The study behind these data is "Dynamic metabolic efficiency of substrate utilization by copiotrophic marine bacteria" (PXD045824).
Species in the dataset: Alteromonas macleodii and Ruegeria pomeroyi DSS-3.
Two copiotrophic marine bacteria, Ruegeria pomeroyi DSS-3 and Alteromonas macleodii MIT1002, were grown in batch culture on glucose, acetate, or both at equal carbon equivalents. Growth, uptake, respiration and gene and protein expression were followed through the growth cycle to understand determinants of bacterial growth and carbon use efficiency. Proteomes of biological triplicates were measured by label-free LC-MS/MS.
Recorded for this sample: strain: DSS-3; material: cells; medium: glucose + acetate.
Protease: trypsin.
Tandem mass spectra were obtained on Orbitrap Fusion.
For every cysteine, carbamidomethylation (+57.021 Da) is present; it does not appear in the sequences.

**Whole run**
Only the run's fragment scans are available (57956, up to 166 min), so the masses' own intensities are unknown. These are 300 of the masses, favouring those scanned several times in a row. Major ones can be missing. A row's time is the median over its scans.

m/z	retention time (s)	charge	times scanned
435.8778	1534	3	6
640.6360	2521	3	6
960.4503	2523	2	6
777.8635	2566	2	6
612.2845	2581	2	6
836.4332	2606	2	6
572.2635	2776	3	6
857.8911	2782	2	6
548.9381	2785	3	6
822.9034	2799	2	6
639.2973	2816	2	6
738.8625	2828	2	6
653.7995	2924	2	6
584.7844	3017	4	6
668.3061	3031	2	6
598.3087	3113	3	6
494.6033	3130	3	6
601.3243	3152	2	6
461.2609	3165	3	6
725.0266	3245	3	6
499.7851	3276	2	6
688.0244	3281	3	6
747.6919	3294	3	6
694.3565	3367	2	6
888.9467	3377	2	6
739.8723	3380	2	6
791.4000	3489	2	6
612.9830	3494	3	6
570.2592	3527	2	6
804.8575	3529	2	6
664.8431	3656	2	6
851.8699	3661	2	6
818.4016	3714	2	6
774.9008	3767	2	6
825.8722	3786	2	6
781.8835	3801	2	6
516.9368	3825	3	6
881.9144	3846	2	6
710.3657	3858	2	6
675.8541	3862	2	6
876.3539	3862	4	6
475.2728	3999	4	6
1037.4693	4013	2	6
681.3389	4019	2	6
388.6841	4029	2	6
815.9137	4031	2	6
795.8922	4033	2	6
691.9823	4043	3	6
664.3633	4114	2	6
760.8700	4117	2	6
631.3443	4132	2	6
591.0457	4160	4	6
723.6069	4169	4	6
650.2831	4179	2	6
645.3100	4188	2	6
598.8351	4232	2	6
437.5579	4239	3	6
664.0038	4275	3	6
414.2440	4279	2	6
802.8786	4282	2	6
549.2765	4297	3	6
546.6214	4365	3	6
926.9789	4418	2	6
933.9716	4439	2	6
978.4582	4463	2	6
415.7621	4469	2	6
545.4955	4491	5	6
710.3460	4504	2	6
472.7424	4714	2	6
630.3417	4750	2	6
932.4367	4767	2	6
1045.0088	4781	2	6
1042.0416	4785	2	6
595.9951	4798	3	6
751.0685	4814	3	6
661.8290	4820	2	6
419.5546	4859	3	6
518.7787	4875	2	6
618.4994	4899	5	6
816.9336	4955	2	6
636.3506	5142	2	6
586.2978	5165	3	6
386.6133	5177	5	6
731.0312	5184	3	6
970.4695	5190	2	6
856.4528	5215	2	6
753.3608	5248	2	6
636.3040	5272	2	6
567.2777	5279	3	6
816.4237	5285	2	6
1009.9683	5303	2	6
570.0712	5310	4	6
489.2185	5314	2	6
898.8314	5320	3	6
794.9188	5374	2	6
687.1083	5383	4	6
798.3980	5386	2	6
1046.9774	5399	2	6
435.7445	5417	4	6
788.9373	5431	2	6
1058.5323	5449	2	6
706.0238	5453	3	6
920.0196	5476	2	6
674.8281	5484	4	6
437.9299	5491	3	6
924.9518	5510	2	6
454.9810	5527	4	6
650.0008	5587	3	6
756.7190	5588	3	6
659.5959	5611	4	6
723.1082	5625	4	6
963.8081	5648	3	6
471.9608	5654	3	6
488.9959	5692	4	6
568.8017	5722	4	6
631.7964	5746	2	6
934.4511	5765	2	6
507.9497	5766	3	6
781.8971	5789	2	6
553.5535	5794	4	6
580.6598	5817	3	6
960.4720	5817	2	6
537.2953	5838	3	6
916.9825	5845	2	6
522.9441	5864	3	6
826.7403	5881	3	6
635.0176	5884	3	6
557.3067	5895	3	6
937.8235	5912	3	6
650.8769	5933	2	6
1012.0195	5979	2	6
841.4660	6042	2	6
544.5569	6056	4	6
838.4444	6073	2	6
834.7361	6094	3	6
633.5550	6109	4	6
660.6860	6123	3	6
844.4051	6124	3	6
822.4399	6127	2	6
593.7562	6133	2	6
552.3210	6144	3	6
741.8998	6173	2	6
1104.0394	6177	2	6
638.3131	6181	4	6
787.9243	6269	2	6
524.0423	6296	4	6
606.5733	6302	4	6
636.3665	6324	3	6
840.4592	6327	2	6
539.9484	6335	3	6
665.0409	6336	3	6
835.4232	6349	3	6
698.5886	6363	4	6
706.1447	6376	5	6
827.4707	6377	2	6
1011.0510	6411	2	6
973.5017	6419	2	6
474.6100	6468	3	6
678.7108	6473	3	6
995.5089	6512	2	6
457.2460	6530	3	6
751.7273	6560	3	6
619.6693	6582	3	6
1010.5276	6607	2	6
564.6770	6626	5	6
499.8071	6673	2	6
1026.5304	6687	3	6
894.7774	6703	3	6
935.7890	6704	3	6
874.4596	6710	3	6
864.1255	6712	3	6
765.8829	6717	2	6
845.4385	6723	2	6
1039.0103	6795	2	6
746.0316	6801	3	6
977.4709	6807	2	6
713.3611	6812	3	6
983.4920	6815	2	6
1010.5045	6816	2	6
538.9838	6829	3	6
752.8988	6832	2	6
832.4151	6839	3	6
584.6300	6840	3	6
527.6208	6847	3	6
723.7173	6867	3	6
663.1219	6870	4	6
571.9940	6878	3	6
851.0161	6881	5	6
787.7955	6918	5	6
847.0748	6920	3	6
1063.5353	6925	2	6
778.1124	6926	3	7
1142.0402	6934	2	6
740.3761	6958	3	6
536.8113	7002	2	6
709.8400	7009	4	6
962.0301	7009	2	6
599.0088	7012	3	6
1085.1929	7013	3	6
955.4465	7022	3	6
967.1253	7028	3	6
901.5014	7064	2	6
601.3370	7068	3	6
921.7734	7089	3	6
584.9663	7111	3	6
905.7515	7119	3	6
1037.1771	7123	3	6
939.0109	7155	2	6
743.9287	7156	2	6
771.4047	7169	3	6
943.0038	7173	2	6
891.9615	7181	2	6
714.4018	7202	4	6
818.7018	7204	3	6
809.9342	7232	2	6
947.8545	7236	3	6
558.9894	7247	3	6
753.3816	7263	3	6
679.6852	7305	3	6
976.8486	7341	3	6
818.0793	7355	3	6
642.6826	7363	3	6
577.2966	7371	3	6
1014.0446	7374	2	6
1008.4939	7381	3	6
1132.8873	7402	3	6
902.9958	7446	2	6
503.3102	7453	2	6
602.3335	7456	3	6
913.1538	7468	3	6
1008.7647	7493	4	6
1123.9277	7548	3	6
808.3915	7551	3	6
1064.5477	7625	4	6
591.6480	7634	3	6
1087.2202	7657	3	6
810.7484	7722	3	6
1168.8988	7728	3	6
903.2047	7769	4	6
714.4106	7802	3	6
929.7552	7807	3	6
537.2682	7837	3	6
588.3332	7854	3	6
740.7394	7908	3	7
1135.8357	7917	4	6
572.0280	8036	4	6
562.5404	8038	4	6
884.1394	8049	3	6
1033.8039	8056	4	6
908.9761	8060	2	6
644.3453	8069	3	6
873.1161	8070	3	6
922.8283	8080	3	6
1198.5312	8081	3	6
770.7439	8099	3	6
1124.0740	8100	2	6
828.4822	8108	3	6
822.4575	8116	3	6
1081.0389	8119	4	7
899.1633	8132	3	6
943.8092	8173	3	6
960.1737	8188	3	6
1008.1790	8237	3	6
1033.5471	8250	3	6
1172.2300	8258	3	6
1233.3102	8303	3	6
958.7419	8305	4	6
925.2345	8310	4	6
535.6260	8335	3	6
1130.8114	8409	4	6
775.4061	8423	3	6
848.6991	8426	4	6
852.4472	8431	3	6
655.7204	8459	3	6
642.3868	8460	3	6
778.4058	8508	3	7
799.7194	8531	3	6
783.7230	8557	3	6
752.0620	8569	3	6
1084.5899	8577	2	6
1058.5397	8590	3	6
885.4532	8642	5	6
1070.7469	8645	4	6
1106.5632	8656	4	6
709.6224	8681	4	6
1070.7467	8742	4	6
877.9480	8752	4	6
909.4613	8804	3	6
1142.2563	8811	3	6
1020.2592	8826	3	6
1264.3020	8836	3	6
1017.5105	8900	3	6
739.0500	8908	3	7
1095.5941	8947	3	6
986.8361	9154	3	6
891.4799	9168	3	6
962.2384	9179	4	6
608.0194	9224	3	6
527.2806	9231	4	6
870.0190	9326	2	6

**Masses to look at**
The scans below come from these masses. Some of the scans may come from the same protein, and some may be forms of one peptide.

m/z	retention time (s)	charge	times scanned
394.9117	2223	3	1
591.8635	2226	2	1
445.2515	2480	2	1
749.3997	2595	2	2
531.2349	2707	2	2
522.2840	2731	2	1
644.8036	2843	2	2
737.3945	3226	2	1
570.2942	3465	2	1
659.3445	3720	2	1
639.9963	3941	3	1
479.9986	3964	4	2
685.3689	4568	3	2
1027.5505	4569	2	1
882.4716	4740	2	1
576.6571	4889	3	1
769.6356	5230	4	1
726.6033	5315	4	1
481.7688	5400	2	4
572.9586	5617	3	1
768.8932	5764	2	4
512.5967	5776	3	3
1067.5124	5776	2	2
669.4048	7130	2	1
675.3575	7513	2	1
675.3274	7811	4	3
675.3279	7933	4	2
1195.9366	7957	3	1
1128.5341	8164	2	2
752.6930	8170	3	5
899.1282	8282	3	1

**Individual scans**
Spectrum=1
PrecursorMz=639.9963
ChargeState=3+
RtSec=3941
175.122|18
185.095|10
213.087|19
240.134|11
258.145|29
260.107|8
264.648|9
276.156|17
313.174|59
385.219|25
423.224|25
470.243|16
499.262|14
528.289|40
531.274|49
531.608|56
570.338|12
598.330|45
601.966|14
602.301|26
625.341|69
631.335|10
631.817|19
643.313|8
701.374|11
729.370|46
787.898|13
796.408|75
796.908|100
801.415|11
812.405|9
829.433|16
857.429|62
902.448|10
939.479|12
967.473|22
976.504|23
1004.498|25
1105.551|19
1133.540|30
Plausible peptides:
  IPDPGDRFLGSHPPNAAR via the M+1 peak [0.90]
Assigned peaks: y5 = 528.289, y5²⁺ = 264.648, y6 +P = 625.341, y6²⁺ = 313.174, y15²⁺ = 796.408, y15³⁺ = 531.274, y17²⁺ +PD = 902.448, y17³⁺ = 601.966, b4 = 423.224, y15-NH3²⁺ = 787.898, internal-LGS-H2O = 240.134, internal-LGS = 258.145, y15³⁺ 13C = 531.608, y17³⁺ 13C = 602.301, y15²⁺ 13C = 796.908

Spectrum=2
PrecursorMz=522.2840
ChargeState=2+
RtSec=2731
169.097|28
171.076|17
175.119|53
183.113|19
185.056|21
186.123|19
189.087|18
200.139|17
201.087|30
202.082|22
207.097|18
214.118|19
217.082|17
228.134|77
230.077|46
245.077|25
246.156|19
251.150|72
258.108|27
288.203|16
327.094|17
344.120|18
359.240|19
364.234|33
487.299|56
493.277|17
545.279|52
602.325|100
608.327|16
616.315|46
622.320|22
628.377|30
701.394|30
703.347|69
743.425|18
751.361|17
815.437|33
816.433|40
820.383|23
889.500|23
Plausible peptides:
  LNLSAGGGGAAR [0.99]
Assigned peaks: y1 +R = 175.119, y2 +A = 246.156, y7 = 545.279, y8 +A = 616.315, y9 +S = 703.347, y10 +L = 816.433, b2 +LN = 228.134, a2 = 200.139
Likely also present: LHLEEESTS/2 at m/z 522.75, with y2 = 207.097, b2 = 251.150, b3 = 364.234, b4 = 493.277, b5 = 622.320, b6 = 751.361

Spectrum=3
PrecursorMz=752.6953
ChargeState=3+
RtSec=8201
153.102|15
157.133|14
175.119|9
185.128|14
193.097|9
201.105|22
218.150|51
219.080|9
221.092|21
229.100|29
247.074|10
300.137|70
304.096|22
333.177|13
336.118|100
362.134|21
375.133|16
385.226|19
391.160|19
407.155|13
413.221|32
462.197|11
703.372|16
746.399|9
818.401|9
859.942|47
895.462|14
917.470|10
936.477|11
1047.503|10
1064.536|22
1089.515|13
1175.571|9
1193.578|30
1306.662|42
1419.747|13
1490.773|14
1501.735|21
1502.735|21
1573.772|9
Plausible peptides:
  YGDMAPMAIIEFVDRDVDAK [0.99]
Assigned peaks: y2 +AK = 218.150, y3 +D = 333.177, y6 +RDV = 703.372, y7 +D = 818.401, y8 +V = 917.470, y9 +F = 1064.536, y10 +E = 1193.578, y11 +I = 1306.662, y12 +I = 1419.747, y13 +A = 1490.773, y15²⁺ +PM = 859.942, y16²⁺ +A = 895.462, b2 +YG = 221.092, b3 +D = 336.118, y9-NH3 = 1047.503, y10-H2O = 1175.571, a2 = 193.097, internal-AI-CO = 157.133, internal-AI = 185.128, internal-PM-CO = 201.105, internal-DM-CO = 219.080, internal-PM = 229.100, internal-DM = 247.074, internal-MAP = 300.137, internal-GDM = 304.096, internal-GDMA = 375.133, internal-PMAI = 413.221

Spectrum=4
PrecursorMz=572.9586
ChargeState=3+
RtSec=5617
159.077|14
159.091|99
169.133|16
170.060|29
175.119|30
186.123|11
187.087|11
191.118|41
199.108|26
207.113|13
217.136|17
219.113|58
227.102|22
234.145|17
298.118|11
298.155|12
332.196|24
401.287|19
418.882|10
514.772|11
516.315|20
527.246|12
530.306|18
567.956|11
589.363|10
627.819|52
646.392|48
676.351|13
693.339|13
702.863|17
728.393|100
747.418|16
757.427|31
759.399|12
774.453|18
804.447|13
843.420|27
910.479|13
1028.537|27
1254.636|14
Plausible peptides:
  FAIMPEGKDPDDLIR [0.99]
Assigned peaks: y1 +R = 175.119, y3 +LI = 401.287, y4 +D = 516.315, y6 +PD = 728.393, y7 +D = 843.420, y9 +GK = 1028.537, y9²⁺ = 514.772, y11 +PE = 1254.636, y11²⁺ = 627.819, y12²⁺ +M = 693.339, b2 +FA = 219.113, b3 +I = 332.196, a2 = 191.118, internal-GK = 186.123, internal-PE-CO = 199.108, internal-PE = 227.102, internal-PEGKD = 527.246

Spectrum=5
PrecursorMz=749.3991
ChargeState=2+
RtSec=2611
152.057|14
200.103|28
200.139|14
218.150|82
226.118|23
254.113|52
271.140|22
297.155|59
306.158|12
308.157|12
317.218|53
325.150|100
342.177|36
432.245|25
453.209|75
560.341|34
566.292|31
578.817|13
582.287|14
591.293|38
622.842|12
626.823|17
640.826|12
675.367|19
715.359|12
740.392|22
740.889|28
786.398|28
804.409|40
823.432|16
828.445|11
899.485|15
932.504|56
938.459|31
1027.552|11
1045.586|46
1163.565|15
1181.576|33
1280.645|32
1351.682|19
Plausible peptides:
  (pyro)-QAAAQLKEDKDVAK [0.99]
Assigned peaks: y2 +AK = 218.150, y3 +V = 317.218, y4 +D = 432.245, y5 +K = 560.341, y6 +D = 675.367, y7 +E = 804.409, y8 +K = 932.504, y9 +L = 1045.586, y11²⁺ +AQ = 622.842, b3 +(pyro)-QAA = 254.113, b4 +A = 325.150, b5 +Q = 453.209, b6 +L = 566.292, b8 +KE = 823.432, b9 +D = 938.459, b11 +KD = 1181.576, b11²⁺ = 591.293, b12 +V = 1280.645, b12²⁺ = 640.826, b13 +A = 1351.682, y2-H2O = 200.139, y7-H2O = 786.398, y10-NH3²⁺ = 578.817, b11-H2O = 1163.565, b11-H2O²⁺ = 582.287, a3 = 226.118, a4 = 297.155, parent-H2O²⁺ = 740.392, parent-NH3²⁺ = 740.889, internal-AQ = 200.103, internal-AAQ = 271.140, internal-AAAQ = 342.177

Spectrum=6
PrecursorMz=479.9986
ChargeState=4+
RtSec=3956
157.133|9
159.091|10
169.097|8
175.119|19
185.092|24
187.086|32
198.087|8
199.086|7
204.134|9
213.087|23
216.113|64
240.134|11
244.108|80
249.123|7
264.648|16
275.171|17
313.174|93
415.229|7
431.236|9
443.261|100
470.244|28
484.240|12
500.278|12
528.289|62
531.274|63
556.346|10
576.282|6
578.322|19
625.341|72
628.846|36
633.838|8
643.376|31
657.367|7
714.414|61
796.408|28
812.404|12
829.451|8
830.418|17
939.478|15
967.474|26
Plausible peptides:
  IPDPGDRFLGSHPPNAAR [0.90]
Assigned peaks: y1 +R = 175.119, y4 +NAA = 431.236, y5 +P = 528.289, y5²⁺ = 264.648, y6 +P = 625.341, y6²⁺ = 313.174, y15²⁺ = 796.408, y15³⁺ = 531.274

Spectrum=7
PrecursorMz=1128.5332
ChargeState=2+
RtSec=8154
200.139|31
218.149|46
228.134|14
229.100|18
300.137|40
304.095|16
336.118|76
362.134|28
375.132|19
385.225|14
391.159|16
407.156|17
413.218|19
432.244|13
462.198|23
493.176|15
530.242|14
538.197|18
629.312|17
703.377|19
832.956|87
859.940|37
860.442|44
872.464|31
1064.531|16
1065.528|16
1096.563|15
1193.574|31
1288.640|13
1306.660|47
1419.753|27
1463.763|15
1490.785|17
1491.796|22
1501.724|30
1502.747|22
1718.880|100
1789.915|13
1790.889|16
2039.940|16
Same neutral mass as scan 3, in a different charge state. Recurring here: scan 3's y2, y6, y9, y10, y11, y12, y13 and y15²⁺.
Plausible peptides:
  YGDMAPMAIIEFVDRDVDAK [0.99]
Assigned peaks: y2 +AK = 218.149, y4 +VD = 432.244, y6 +RD = 703.377, y9 +FVD = 1064.531, y10 +E = 1193.574, y11 +I = 1306.660, y12 +I = 1419.753, y13 +A = 1490.785, y15 +PM = 1718.880, y15²⁺ = 859.940, y16 +A = 1789.915, b3 +YGD = 336.118, b5 +MA = 538.197, y2-H2O = 200.139, y5-NH3 = 530.242, y11-H2O = 1288.640, internal-PM = 229.100, internal-MAP = 300.137, internal-GDM = 304.095, internal-GDMA = 375.132, internal-PMAI = 413.218, y15²⁺ 13C = 860.442, y9 13C = 1065.528, y13 13C = 1491.796

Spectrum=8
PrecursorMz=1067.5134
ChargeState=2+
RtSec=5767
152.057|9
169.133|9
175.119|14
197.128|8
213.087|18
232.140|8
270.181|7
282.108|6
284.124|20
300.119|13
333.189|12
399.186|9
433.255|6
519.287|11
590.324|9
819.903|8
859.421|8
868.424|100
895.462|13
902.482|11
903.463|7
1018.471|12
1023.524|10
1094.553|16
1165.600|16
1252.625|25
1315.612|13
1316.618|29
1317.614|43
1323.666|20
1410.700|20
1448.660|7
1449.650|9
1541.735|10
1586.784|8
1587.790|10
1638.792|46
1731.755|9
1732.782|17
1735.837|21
Plausible peptides:
  VPDSPPMSASAAQSAFASVSAR [0.99]
Assigned peaks: y1 +R = 175.119, y3 +SA = 333.189, y5 +SV = 519.287, y6 +A = 590.324, y9 +SAF = 895.462, y10 +Q = 1023.524, y11 +A = 1094.553, y12 +A = 1165.600, y13 +S = 1252.625, y14 +A = 1323.666, y15 +S = 1410.700, y16 +M = 1541.735, y17 +P = 1638.792, y17²⁺ = 819.903, y18 +P = 1735.837, y18²⁺ = 868.424, b2 +VP = 197.128, b4 +DS = 399.186, y18-H2O²⁺ = 859.421, a2 = 169.133, internal-PD = 213.087, internal-PDS-H2O = 282.108, internal-PDS = 300.119

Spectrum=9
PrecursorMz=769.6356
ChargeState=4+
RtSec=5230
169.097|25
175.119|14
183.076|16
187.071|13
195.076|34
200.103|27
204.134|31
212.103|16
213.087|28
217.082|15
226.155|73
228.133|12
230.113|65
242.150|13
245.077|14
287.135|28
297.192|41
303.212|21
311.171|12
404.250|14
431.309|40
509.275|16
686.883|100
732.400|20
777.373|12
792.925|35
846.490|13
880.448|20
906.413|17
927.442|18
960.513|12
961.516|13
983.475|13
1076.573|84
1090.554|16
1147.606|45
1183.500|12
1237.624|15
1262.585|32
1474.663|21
Plausible peptides:
  TQGANCDFKIQIDPDPKAPVNAYQTVGK [0.90]
Assigned peaks: y2 +GK = 204.134, y4 +TV = 404.250, y8 = 880.448, y10 +PV = 1076.573, y11 +A = 1147.606, y13²⁺ +PK = 686.883, y15²⁺ +PD = 792.925, b2 +TQ = 230.113, b3 +G = 287.135, y9-H2O = 961.516, b2-H2O = 212.103, b2-NH3 = 213.087, b13-NH3 = 1474.663, internal-AP = 169.097, internal-PK = 226.155, internal-IQ = 242.150, internal-PKA = 297.192, internal-PVN = 311.171, internal-PDPKA = 509.275

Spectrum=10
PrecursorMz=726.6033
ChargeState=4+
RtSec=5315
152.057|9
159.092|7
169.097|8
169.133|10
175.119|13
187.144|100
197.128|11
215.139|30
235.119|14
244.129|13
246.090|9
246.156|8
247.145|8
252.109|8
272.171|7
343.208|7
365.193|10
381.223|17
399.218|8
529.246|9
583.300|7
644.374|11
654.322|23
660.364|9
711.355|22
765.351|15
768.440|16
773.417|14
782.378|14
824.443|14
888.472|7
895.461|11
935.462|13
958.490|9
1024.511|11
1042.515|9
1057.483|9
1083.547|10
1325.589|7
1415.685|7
Plausible peptides: unassigned

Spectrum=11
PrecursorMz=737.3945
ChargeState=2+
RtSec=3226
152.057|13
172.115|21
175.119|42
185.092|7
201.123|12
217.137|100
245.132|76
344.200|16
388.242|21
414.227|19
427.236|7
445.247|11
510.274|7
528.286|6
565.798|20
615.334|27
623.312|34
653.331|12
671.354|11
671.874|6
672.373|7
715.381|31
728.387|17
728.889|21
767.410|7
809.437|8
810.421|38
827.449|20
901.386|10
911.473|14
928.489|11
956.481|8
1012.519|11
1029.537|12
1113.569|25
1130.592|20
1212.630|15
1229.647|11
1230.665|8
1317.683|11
Plausible peptides:
  MIVTTTPNVEGRR [0.99]
Assigned peaks: y1 +R = 175.119, y3 +GR = 388.242, y7 = 827.449, y7²⁺ = 414.227, y8 +T = 928.489, y9 +T = 1029.537, y10 +T = 1130.592, y10²⁺ = 565.798, y11 +V = 1229.647, y11²⁺ = 615.334, y12²⁺ +I = 671.874, b2 +MI = 245.132, b3 +V = 344.200, b4 +T = 445.247, y7-H2O = 809.437, y7-NH3 = 810.421, y8-NH3 = 911.473, y9-NH3 = 1012.519, y10-NH3 = 1113.569, y11-NH3 = 1212.630, b4-H2O = 427.236, b5-H2O = 528.286, a2 = 217.137, parent-H2O²⁺ = 728.387, parent-NH3²⁺ = 728.889, internal-VT = 201.123, internal-PNVEGR = 653.331, y12²⁺ 13C = 672.373

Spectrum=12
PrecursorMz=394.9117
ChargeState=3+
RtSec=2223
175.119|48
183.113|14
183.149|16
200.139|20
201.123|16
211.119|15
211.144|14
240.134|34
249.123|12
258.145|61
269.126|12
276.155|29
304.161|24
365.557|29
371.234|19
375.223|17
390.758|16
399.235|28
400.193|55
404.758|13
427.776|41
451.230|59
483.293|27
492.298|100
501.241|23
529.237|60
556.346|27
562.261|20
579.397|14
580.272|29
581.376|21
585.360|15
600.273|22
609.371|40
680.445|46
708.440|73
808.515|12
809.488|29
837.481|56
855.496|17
Plausible peptides:
  AKELRPIVEK [0.99]
Assigned peaks: y2 +EK = 276.155, y3 +V = 375.223, y5 +PI = 585.360, y6²⁺ +R = 371.234, y7²⁺ +L = 427.776, y8²⁺ +E = 492.298, y9²⁺ +K = 556.346, b2 +AK = 200.139, b7²⁺ = 404.758, y2-H2O = 258.145, y8-H2O²⁺ = 483.293, b2-NH3 = 183.113, internal-ELR = 399.235
Likely also present: ARGDEAEFER/3 at m/z 393.85, with y1 = 175.119, y2 = 304.161, b4 = 400.193, y3 = 451.230, b5 = 529.237, y4 = 580.272, b6 = 600.273

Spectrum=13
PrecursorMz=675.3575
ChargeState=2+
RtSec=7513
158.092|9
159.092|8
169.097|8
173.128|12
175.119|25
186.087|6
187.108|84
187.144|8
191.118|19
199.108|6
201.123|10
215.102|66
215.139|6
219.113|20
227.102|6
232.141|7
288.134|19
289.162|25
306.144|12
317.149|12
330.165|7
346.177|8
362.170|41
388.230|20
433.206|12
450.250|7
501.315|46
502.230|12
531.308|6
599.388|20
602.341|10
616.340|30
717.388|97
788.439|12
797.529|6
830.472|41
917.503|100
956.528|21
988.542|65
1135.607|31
Plausible peptides:
  DVFASITDIVGGR [0.99]
Assigned peaks: y1 +R = 175.119, y2 +G = 232.141, y3 +G = 289.162, y4 +V = 388.230, y5 +I = 501.315, y6 +D = 616.340, y7 +T = 717.388, y8 +I = 830.472, y9 +S = 917.503, y10 +A = 988.542, y11 +F = 1135.607, b2 +DV = 215.102, b3 +F = 362.170, b4 +A = 433.206, y1-NH3 = 158.092, y9-H2O²⁺ = 450.250, b5-H2O = 502.230, a2 = 187.108, internal-SI-CO = 173.128, internal-IT-CO = 187.144, internal-FA-CO = 191.118, internal-SI = 201.123, internal-IT = 215.139, internal-FA = 219.113, internal-FAS-H2O = 288.134, internal-FAS = 306.144, internal-ITD = 330.165

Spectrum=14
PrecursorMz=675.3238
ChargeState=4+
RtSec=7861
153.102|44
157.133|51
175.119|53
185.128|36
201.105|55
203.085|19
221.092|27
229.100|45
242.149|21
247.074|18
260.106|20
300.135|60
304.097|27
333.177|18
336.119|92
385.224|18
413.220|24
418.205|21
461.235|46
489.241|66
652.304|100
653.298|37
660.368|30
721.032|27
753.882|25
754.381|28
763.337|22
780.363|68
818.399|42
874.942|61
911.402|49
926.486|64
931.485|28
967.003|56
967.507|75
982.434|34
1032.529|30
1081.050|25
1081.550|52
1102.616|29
Compared with scan 3, the neutral mass is about 442.20 Da heavier. Recurring here: scan 3's b2 and b3. Moved by the same mass, divided by the ion's charge: that scan's y2 to 660.368 (y7 here), y15²⁺ to 1081.050 (y20²⁺ here).
Plausible peptides:
  YGDMAPMAIIEFVDRDVDAKGAADK [0.99]
Assigned peaks: y3 +ADK = 333.177, y5 +GA = 461.235, y7 +AK = 660.368, y14²⁺ = 753.882, y15²⁺ +E = 818.399, y16²⁺ +I = 874.942, y17²⁺ +I = 931.485, y18²⁺ +A = 967.003, y19²⁺ +M = 1032.529, y20²⁺ +P = 1081.050, y20³⁺ = 721.032, b2 +YG = 221.092, b3 +D = 336.119, internal-MAP = 300.135, internal-GDM = 304.097, internal-PMAI = 413.220, y14²⁺ 13C = 754.381, y18²⁺ 13C = 967.507, y20²⁺ 13C = 1081.550
Likely also present: AIGVAQSALDIAMQYAQDR/3 at m/z 674.34, with y1 = 175.119, b2 = 185.128, b3 = 242.149, y3 = 418.205, y4 = 489.241, y5 = 652.304, y6 = 780.363, y7 = 911.402, y8 = 982.434

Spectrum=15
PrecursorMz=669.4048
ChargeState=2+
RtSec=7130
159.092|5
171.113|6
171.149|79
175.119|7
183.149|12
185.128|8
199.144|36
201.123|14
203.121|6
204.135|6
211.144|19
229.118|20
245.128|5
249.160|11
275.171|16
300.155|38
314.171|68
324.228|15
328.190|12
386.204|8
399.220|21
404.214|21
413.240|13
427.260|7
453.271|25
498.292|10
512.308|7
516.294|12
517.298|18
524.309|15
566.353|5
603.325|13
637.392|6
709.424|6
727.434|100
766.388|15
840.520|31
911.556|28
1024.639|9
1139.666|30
Plausible peptides:
  VVDLALPLLEAGK [0.99]
Assigned peaks: y2 +GK = 204.135, y3 +A = 275.171, y4 +E = 404.214, y5 +L = 517.298, y7 +PL = 727.434, y8 +L = 840.520, y9 +A = 911.556, y10 +L = 1024.639, y11 +D = 1139.666, b2 +VV = 199.144, b3 +D = 314.171, b4 +L = 427.260, b5 +A = 498.292, y4-H2O = 386.204, y7-H2O = 709.424, a2 = 171.149, internal-LP-CO = 183.149, internal-LA = 185.128, internal-DL-CO = 201.123, internal-LP = 211.144, internal-DL = 229.118, internal-DLA = 300.155, internal-LPL = 324.228, internal-DLAL = 413.240, internal-PLLE = 453.271, internal-PLLEA = 524.309

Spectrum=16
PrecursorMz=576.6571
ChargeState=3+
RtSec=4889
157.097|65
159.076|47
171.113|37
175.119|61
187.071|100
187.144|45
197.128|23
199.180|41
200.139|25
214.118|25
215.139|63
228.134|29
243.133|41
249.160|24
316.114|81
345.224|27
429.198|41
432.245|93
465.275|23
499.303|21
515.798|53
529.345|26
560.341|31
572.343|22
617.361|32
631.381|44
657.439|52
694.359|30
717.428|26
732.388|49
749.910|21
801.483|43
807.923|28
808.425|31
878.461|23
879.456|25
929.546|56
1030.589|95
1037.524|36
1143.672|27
Plausible peptides:
  GVGEELITGAGLAKPSTK [0.99]
Assigned peaks: y4 = 432.245, y5 +K = 560.341, y6 +A = 631.381, y8 +GL = 801.483, y10 +GA = 929.546, y10²⁺ = 465.275, y11 +T = 1030.589, y11²⁺ = 515.798, y12 +I = 1143.672, y12²⁺ = 572.343, b2 +GV = 157.097, b3 +G = 214.118, b16-NH3²⁺ = 732.388, internal-GEE = 316.114, internal-GEEL = 429.198

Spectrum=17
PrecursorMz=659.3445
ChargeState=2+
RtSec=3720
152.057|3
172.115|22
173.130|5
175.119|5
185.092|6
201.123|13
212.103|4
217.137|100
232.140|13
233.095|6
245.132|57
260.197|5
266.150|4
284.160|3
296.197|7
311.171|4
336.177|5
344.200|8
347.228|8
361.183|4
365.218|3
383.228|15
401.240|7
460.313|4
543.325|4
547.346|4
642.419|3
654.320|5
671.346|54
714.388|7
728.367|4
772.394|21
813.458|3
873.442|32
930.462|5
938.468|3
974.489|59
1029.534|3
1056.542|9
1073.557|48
Against scan 11, this peptide measures about 156.10 Da lighter. Recurring here: scan 11's b2, b3 and y1. Moved by the same mass, divided by the ion's charge: that scan's y3 to 232.140 (y2 here), y7 to 671.346 (y6 here), y7²⁺ to 336.177 (y6²⁺ here), y8 to 772.394 (y7 here), y9 to 873.442 (y8 here).
Plausible peptides:
  MIVTTTPNVEGR [0.99]
Assigned peaks: y1 +R = 175.119, y2 +G = 232.140, y3 +E = 361.183, y6 +PNV = 671.346, y6²⁺ = 336.177, y7 +T = 772.394, y8 +T = 873.442, y9 +T = 974.489, y10 +V = 1073.557, b2 +MI = 245.132, b3 +V = 344.200, y6-NH3 = 654.320, a2 = 217.137, internal-VT-CO = 173.130, internal-VT = 201.123, internal-PN = 212.103, internal-PNV = 311.171

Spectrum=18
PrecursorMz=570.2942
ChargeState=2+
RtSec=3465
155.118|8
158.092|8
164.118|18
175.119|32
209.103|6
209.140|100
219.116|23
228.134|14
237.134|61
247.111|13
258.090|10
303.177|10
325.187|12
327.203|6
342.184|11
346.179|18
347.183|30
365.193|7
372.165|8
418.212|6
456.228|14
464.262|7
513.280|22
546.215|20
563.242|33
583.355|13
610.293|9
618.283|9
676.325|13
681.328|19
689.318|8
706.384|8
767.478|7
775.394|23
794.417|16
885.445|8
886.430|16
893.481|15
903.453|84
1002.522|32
Plausible peptides:
  HVQVIPCMR [0.99]
Assigned peaks: y1 +R = 175.119, y4 +PCM = 563.242, y5 +I = 676.325, y6 +V = 775.394, y7 +Q = 903.453, y8 +V = 1002.522, b2 +HV = 237.134, b3 +Q = 365.193, b4 +V = 464.262, y1-NH3 = 158.092, y4-NH3 = 546.215, y7-NH3 = 886.430, b3-H2O = 347.183, a2 = 209.140, internal-VQ = 228.134, internal-PC = 258.090, internal-VQV = 327.203

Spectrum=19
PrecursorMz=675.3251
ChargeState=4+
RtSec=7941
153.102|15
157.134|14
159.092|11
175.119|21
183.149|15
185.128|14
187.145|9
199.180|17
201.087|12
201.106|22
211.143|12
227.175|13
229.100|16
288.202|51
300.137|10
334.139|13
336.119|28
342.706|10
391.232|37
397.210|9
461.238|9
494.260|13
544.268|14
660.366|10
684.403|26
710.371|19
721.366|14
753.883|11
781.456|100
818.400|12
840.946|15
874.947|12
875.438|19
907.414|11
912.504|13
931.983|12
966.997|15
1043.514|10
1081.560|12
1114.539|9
Same precursor as scan 14. Recurring here: that scan's b3, y5, y7, y14²⁺, y15²⁺, y16²⁺ and y18²⁺.
Plausible peptides:
  YGDMAPMAIIEFVDRDVDAKGAADK [0.90]
Assigned peaks: y5 = 461.238, y7 +AK = 660.366, y14²⁺ = 753.883, y15²⁺ +E = 818.400, y16²⁺ +I = 874.947, y18²⁺ +AI = 966.997, b3 +YGD = 336.119

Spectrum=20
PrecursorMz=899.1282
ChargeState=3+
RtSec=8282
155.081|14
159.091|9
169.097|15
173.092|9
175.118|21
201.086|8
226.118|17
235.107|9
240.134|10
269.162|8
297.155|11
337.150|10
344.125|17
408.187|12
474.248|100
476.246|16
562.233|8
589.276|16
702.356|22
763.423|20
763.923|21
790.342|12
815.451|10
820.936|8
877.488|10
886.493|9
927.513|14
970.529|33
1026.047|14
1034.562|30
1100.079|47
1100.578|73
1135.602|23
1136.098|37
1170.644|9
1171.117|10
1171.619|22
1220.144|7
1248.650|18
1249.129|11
Plausible peptides:
  AEGPAAMQSVLDQARPMVQLLWQR [0.90]
Assigned peaks: y1 +R = 175.118, y9 = 1170.644, y12²⁺ +QAR = 763.423, y13²⁺ +D = 820.936, y14²⁺ +L = 877.488, y16²⁺ +SV = 970.529, y17²⁺ +Q = 1034.562, y18²⁺ +M = 1100.079, y19²⁺ +A = 1135.602, y20²⁺ +A = 1171.117, b2 +AE = 201.086, y17-NH3²⁺ = 1026.047, b4-H2O = 337.150, b5-H2O = 408.187, a2 = 173.092, internal-GPA = 226.118, internal-PAA = 240.134, internal-GPAA = 297.155, immonium W = 159.091, y12²⁺ 13C = 763.923, y18²⁺ 13C = 1100.578, y19²⁺ 13C = 1136.098, y20²⁺ 13C = 1171.619

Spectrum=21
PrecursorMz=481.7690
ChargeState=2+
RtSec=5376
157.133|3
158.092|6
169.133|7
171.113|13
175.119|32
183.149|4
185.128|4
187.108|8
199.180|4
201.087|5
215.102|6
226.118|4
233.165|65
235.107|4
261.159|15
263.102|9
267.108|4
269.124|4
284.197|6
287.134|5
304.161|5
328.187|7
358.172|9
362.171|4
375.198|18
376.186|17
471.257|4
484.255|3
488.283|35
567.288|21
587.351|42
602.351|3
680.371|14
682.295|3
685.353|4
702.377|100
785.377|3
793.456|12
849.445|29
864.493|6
Plausible peptides:
  LFDVLAER [0.99]
Assigned peaks: y1 +R = 175.119, y2 +E = 304.161, y3 +A = 375.198, y4 +L = 488.283, y5 +V = 587.351, y6 +D = 702.377, y7 +F = 849.445, b2 +LF = 261.159, b3 +D = 376.186, y1-NH3 = 158.092, y2-NH3 = 287.134, y4-NH3 = 471.257, y6-NH3 = 685.353, b3-H2O = 358.172, a2 = 233.165, internal-LA-CO = 157.133, internal-LA = 185.128, internal-DV-CO = 187.108, internal-AE = 201.087, internal-DV = 215.102, internal-FD-CO = 235.107, internal-FD = 263.102, internal-VLA = 284.197, internal-DVL = 328.187, internal-FDV = 362.171

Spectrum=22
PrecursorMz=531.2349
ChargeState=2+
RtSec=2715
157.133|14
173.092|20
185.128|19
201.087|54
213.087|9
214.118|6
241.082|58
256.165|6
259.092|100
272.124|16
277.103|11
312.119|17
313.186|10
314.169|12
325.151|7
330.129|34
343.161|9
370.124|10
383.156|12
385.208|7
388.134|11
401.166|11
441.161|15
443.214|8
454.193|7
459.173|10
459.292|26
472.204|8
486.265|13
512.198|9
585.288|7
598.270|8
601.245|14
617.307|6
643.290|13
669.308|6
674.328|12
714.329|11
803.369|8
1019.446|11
Plausible peptides:
  LAEEEAAAEE [0.99]
Assigned peaks: y2 +EE = 277.103, b2 +LA = 185.128, b3 +E = 314.169, b4 +E = 443.214, b6 +EA = 643.290, b7 +A = 714.329, y2-H2O = 259.092, y3-H2O = 330.129, y4-H2O = 401.166, y5-H2O = 472.204, y6-H2O = 601.245, a2 = 157.133, internal-AAA = 214.118, internal-EAA = 272.124, internal-EAAA = 343.161, internal-EEE-H2O = 370.124, internal-EEE = 388.134, internal-AEEE = 459.173
Likely also present: RLESMGETDIPSKK/3 at m/z 530.94, with y4 = 459.292, b4 = 486.265, b5 = 617.307, b6 = 674.328, b7 = 803.369, b9 = 1019.446

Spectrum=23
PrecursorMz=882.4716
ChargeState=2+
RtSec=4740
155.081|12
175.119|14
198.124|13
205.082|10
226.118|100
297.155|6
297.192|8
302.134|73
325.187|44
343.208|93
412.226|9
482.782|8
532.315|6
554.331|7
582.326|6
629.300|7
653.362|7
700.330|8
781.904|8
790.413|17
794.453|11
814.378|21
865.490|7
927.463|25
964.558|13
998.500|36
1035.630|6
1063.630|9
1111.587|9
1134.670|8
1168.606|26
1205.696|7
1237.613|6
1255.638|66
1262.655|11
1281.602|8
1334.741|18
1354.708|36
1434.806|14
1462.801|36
Plausible peptides:
  LAPQVSGLALNANGDPAR [0.99]
Assigned peaks: y1 +R = 175.119, y3 +PA = 343.208, y6 +NGD = 629.300, y7 +A = 700.330, y8 +N = 814.378, y9 +L = 927.463, y10 +A = 998.500, y11 +L = 1111.587, y12 +G = 1168.606, y13 +S = 1255.638, y14 +V = 1354.708, y16²⁺ +PQ = 790.413, b7 = 653.362, y16-NH3²⁺ = 781.904, internal-PQ-CO = 198.124, internal-PQ = 226.118, internal-APQ = 297.155, internal-PQV = 325.187, internal-PQVSGL = 582.326

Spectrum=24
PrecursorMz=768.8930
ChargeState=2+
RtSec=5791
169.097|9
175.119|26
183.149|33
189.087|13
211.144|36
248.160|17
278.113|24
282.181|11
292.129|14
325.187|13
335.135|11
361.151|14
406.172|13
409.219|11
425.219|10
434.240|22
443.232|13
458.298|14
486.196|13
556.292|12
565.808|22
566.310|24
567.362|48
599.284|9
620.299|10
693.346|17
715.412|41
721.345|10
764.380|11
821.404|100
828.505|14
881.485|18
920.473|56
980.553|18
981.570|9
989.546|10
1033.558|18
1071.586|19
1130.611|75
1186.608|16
Plausible peptides:
  AGYNPLVGAHFFSR via the M+1 peak [0.99]
Assigned peaks: y1 +R = 175.119, y3 +FS = 409.219, y4 +F = 556.292, y5 +H = 693.346, y6 +A = 764.380, y7 +G = 821.404, y8 +V = 920.473, y9 +L = 1033.558, y10 +P = 1130.611, y10²⁺ = 565.808, b3 +AGY = 292.129, b4 +N = 406.172, b5-NH3 = 486.196, b6-NH3 = 599.284, internal-PL-CO = 183.149, internal-PL = 211.144, internal-YN = 278.113, internal-NPL = 325.187, internal-GYN = 335.135, y10²⁺ 13C = 566.310

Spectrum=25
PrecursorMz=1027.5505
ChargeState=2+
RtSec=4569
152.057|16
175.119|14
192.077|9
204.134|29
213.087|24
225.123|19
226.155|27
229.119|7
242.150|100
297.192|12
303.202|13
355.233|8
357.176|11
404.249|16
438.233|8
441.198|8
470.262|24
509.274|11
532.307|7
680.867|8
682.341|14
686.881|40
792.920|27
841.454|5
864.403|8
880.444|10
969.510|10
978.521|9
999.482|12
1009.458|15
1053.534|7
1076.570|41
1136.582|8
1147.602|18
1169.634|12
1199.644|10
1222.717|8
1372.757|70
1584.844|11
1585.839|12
Against scan 9, the neutral mass is about 1021.43 Da lighter. Recurring here: scan 9's y2, y4, y8, y10, y11, y13²⁺ and y15²⁺.
Plausible peptides:
  IQIDPDPKAPVNAYQTVGK [0.99]
Assigned peaks: y2 +GK = 204.134, y3 +V = 303.202, y4 +T = 404.249, y5 +Q = 532.307, y8 +NAY = 880.444, y10 +PV = 1076.570, y11 +A = 1147.602, y13 +PK = 1372.757, y13²⁺ = 686.881, y15 +PD = 1584.844, y15²⁺ = 792.920, b2 +IQ = 242.150, b3 +I = 355.233, b4 +D = 470.262, b6 +PD = 682.341, b9 +PKA = 978.521, b2-NH3 = 225.123, internal-DP = 213.087, internal-PK = 226.155, internal-ID = 229.119, internal-PKA = 297.192, internal-QID = 357.176, internal-PDPK = 438.233, internal-IDPD = 441.198, internal-PDPKA = 509.274, y15 13C = 1585.839

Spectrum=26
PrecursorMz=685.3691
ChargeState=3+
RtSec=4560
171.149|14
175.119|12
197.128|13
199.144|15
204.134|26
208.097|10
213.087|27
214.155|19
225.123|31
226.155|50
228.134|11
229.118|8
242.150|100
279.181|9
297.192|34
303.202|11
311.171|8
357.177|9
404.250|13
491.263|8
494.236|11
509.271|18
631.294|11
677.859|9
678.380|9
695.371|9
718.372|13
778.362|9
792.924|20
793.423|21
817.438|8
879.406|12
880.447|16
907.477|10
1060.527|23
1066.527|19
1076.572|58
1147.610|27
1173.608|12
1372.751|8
Same neutral mass as scan 25, in a different charge state and at about the same time. Shared peaks include scan 25's y2, y3, y4, y8, y10, y11, y13 and y15²⁺.
Plausible peptides:
  IQIDPDPKAPVNAYQTVGK [0.99]
Assigned peaks: y2 +GK = 204.134, y3 +V = 303.202, y4 +T = 404.250, y6 +YQ = 695.371, y8 +NA = 880.447, y10 +PV = 1076.572, y11 +A = 1147.610, y13 +PK = 1372.751, y15²⁺ +PD = 792.924, b2 +IQ = 242.150, b2-NH3 = 225.123, a2 = 214.155, internal-PV = 197.128, internal-DP = 213.087, internal-PK = 226.155, internal-ID = 229.118, internal-PKA = 297.192, internal-PVN = 311.171, internal-QID = 357.177, internal-PDPKA = 509.271, y15²⁺ 13C = 793.423

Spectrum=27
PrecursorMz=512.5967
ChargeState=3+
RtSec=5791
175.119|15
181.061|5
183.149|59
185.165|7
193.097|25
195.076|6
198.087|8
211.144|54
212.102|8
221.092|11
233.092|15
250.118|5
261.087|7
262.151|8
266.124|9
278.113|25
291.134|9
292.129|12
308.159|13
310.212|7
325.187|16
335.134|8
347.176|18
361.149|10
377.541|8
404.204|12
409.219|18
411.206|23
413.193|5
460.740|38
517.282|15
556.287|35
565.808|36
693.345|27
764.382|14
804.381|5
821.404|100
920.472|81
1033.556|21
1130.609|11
Plausible peptides:
  AGYNPLVGAHFFSR [0.99]
Assigned peaks: y1 +R = 175.119, y2 +S = 262.151, y3 +F = 409.219, y4 +F = 556.287, y5 +H = 693.345, y5²⁺ = 347.176, y6 +A = 764.382, y7 +G = 821.404, y7²⁺ = 411.206, y8 +V = 920.472, y8²⁺ = 460.740, y9 +L = 1033.556, y9²⁺ = 517.282, y10 +P = 1130.609, y10²⁺ = 565.808, b3 +AGY = 292.129, y7-NH3 = 804.381, internal-PL-CO = 183.149, internal-GY-CO = 193.097, internal-PL = 211.144, internal-NP = 212.102, internal-GY = 221.092, internal-YN-CO = 250.118, internal-GAH = 266.124, internal-YN = 278.113, internal-PLV = 310.212, internal-NPL = 325.187, internal-GYN = 335.134, internal-GAHF = 413.193

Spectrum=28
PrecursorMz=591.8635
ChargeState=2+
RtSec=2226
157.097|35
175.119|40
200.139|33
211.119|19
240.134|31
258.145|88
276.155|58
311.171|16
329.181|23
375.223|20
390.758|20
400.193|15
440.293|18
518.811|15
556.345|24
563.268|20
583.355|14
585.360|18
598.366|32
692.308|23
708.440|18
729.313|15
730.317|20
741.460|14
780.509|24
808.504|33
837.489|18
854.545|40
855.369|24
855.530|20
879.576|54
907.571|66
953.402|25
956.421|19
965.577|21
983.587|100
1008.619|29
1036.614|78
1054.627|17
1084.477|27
The same neutral mass as scan 12, at another charge and at about the same time. Recurring here: scan 12's b2, y2, y3, y5 and y9²⁺.
Plausible peptides:
  AKELRPIVEK [0.99]
Assigned peaks: y2 +EK = 276.155, y3 +V = 375.223, y5 +PI = 585.360, y6 +R = 741.460, y7 +L = 854.545, y8 +E = 983.587, y9²⁺ +K = 556.345, b2 +AK = 200.139, b3 +E = 329.181, b5 +LR = 598.366, b7 +PI = 808.504, b8 +V = 907.571, b9 +E = 1036.614, b9²⁺ = 518.811, y2-H2O = 258.145, y8-H2O = 965.577, b3-H2O = 311.171, a7 = 780.509, a8 = 879.576, a9 = 1008.619, parent-NH3²⁺ = 583.355
Likely also present: VGATYEATDEK/2 at m/z 592.28, with b2 = 157.097, y5 = 563.268, y6 = 692.308, y7 = 855.369, y8 = 956.421, y10 = 1084.477

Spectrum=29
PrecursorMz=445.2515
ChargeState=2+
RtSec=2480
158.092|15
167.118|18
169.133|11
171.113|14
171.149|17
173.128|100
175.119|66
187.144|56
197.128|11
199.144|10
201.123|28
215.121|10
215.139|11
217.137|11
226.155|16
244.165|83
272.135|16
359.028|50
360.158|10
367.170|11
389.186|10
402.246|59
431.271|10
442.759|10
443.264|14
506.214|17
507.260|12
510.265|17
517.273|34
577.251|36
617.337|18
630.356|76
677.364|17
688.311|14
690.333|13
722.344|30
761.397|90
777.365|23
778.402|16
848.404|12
Plausible peptides:
  KMIDINR [0.99]
Assigned peaks: y1 +R = 175.119, y3 +IN = 402.246, y4 +D = 517.273, y5 +I = 630.356, y6 +M = 761.397, y1-NH3 = 158.092, y2-NH3 = 272.135, internal-MID = 360.158
Likely also present: LSIAGNCR/2 at m/z 445.73, with b2 = 201.123, y4 = 506.214, y5 = 577.251, y6 = 690.333, y7 = 777.365

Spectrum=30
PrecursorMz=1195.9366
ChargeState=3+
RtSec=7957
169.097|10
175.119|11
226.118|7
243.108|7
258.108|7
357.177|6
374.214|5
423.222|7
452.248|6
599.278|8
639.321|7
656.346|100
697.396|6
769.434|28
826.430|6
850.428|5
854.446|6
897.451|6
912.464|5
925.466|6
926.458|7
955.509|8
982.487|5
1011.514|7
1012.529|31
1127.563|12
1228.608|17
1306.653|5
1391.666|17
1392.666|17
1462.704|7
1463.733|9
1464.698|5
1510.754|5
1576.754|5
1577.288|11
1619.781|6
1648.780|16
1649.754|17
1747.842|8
Plausible peptides: unassigned
Some peaks fit a peptide that may have been co-isolated: GGQQEVLQAAIDKGDITIVGEAYTDGWLPANAQR/3 at m/z 1195.60, with y1 = 175.119, b3 = 243.108, y3 = 374.214, b6 = 599.278, y6 = 656.346, y7 = 769.434, y8 = 955.509, y9 = 1012.529, y10 = 1127.563, y11 = 1228.608, y12 = 1391.666, y13 = 1462.704, b15 = 1510.754, y15 = 1648.780, y16 = 1747.842

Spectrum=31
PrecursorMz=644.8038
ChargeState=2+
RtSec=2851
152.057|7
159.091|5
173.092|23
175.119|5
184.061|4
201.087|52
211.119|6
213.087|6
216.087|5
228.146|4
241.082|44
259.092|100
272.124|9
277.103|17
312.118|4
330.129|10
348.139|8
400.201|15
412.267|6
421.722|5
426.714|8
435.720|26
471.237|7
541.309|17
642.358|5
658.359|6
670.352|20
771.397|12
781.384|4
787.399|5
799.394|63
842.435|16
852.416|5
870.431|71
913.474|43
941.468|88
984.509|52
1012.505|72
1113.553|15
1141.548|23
Compared with scan 22, this peptide measures about 227.14 Da heavier. Shared peaks include scan 22's y2. Moved by the same mass: scan 22's b2 to 412.267 (b4 here), b3 to 541.309 (b5 here), b4 to 670.352 (b6 here), b6 to 870.431 (b8 here), b7 to 941.468 (b9 here).
Plausible peptides:
  ARLAEEEAAAEE [0.99]
Assigned peaks: y2 +EE = 277.103, y3 +A = 348.139, b2 +AR = 228.146, b4 +LA = 412.267, b5 +E = 541.309, b6 +E = 670.352, b7 +E = 799.394, b7²⁺ = 400.201, b8 +A = 870.431, b8²⁺ = 435.720, b9 +A = 941.468, b9²⁺ = 471.237, b10 +A = 1012.505, b11 +E = 1141.548, y2-H2O = 259.092, y3-H2O = 330.129, b2-NH3 = 211.119, b7-H2O = 781.384, b8-H2O = 852.416, b8-H2O²⁺ = 426.714, a6 = 642.358, a7 = 771.397, a8 = 842.435, a9 = 913.474, a10 = 984.509, a11 = 1113.553, internal-AE-CO = 173.092, internal-AE = 201.087, internal-EAA = 272.124

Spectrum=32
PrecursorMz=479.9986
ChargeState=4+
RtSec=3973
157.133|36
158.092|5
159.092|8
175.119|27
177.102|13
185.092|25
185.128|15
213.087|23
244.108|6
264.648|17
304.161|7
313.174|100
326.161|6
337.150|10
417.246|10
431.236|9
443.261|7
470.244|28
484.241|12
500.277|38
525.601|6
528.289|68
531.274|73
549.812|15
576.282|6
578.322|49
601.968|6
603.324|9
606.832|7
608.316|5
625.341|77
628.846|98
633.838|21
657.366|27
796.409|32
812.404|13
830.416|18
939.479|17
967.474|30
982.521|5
Same precursor as scan 6 and at about the same time. Recurring here: that scan's y1, y4, y5, y5²⁺, y6, y6²⁺, y15²⁺ and y15³⁺.
Plausible peptides:
  IPDPGDRFLGSHPPNAAR [0.90]
Assigned peaks: y1 +R = 175.119, y4 +NAA = 431.236, y5 +P = 528.289, y5²⁺ = 264.648, y6 +P = 625.341, y6²⁺ = 313.174, y15²⁺ = 796.409, y15³⁺ = 531.274, y17³⁺ +PD = 601.968, y1-NH3 = 158.092, y6-NH3 = 608.316, internal-PD-CO = 185.092, internal-PD = 213.087

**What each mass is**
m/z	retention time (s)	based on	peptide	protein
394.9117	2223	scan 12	AKELRPIVEK	rplQ
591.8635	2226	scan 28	AKELRPIVEK	rplQ
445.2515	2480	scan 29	KMIDINR	DnaJ-like protein DjlA, putative (Q5LUE6)
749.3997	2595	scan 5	(pyro)-QAAAQLKEDKDVAK	rplQ
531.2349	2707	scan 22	LAEEEAAAEE	rplQ
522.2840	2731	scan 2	LNLSAGGGGAAR	dnaG
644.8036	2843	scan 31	ARLAEEEAAAEE	rplQ
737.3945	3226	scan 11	MIVTTTPNVEGRR	SPO2021
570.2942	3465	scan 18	HVQVIPCMR	dnaG
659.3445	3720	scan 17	MIVTTTPNVEGR	SPO2021
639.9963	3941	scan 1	IPDPGDRFLGSHPPNAAR via the M+1 peak	Peptidase, M48 family (Q5LUW3)
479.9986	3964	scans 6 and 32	IPDPGDRFLGSHPPNAAR	Peptidase, M48 family (Q5LUW3)
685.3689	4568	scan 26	IQIDPDPKAPVNAYQTVGK	Peptidase, M48 family (Q5LUW3)
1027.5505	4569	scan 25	IQIDPDPKAPVNAYQTVGK	Peptidase, M48 family (Q5LUW3)
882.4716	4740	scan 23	LAPQVSGLALNANGDPAR	mobA
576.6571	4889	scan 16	GVGEELITGAGLAKPSTK	dnaG
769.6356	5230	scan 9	TQGANCDFKIQIDPDPKAPVNAYQTVGK	Peptidase, M48 family (Q5LUW3)
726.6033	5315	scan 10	unassigned	-
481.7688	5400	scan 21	LFDVLAER	rplQ
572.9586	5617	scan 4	FAIMPEGKDPDDLIR	dnaG
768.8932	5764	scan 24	AGYNPLVGAHFFSR via the M+1 peak	Peptidase, M48 family (Q5LUW3)
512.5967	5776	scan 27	AGYNPLVGAHFFSR	Peptidase, M48 family (Q5LUW3)
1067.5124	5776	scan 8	VPDSPPMSASAAQSAFASVSAR	Peptidase, M48 family (Q5LUW3)
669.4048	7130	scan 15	VVDLALPLLEAGK	dnaG
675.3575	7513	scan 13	DVFASITDIVGGR	SPO2021
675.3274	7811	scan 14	YGDMAPMAIIEFVDRDVDAKGAADK	rplQ
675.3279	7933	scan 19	YGDMAPMAIIEFVDRDVDAKGAADK	rplQ
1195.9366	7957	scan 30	unassigned	-
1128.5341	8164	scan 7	YGDMAPMAIIEFVDRDVDAK	rplQ
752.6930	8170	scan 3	YGDMAPMAIIEFVDRDVDAK	rplQ
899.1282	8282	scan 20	AEGPAAMQSVLDQARPMVQLLWQR	dnaG

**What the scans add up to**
- Scans 1, 6, 8, 9, 24, 25, 26, 27 and 32: 5 peptides of Peptidase, M48 family (SPO0939, Q5LUW3). These scans cover residues 31-52, 65-92 and 192-223 of its 238 residues.
- Scans 2, 4, 15, 16, 18 and 20: 6 peptides of DNA primase (dnaG, Q5LSL8). These scans cover residues 130-141, 177-194, 324-336, 340-378 and 541-549 of its 649 residues.
- Scans 3, 5, 7, 12, 14, 19, 21, 22, 28 and 31: 7 peptides of Large ribosomal subunit protein bL17 (rplQ, Q5LW31). These scans cover residues 41-50, 65-86 and 104-140 of its 140 residues.
- Scans 11, 13 and 17: 3 peptides of UPF0145 protein SPO2021 (SPO2021, Q5LRV2). These scans cover residues 1-13 and 34-46 of its 104 residues.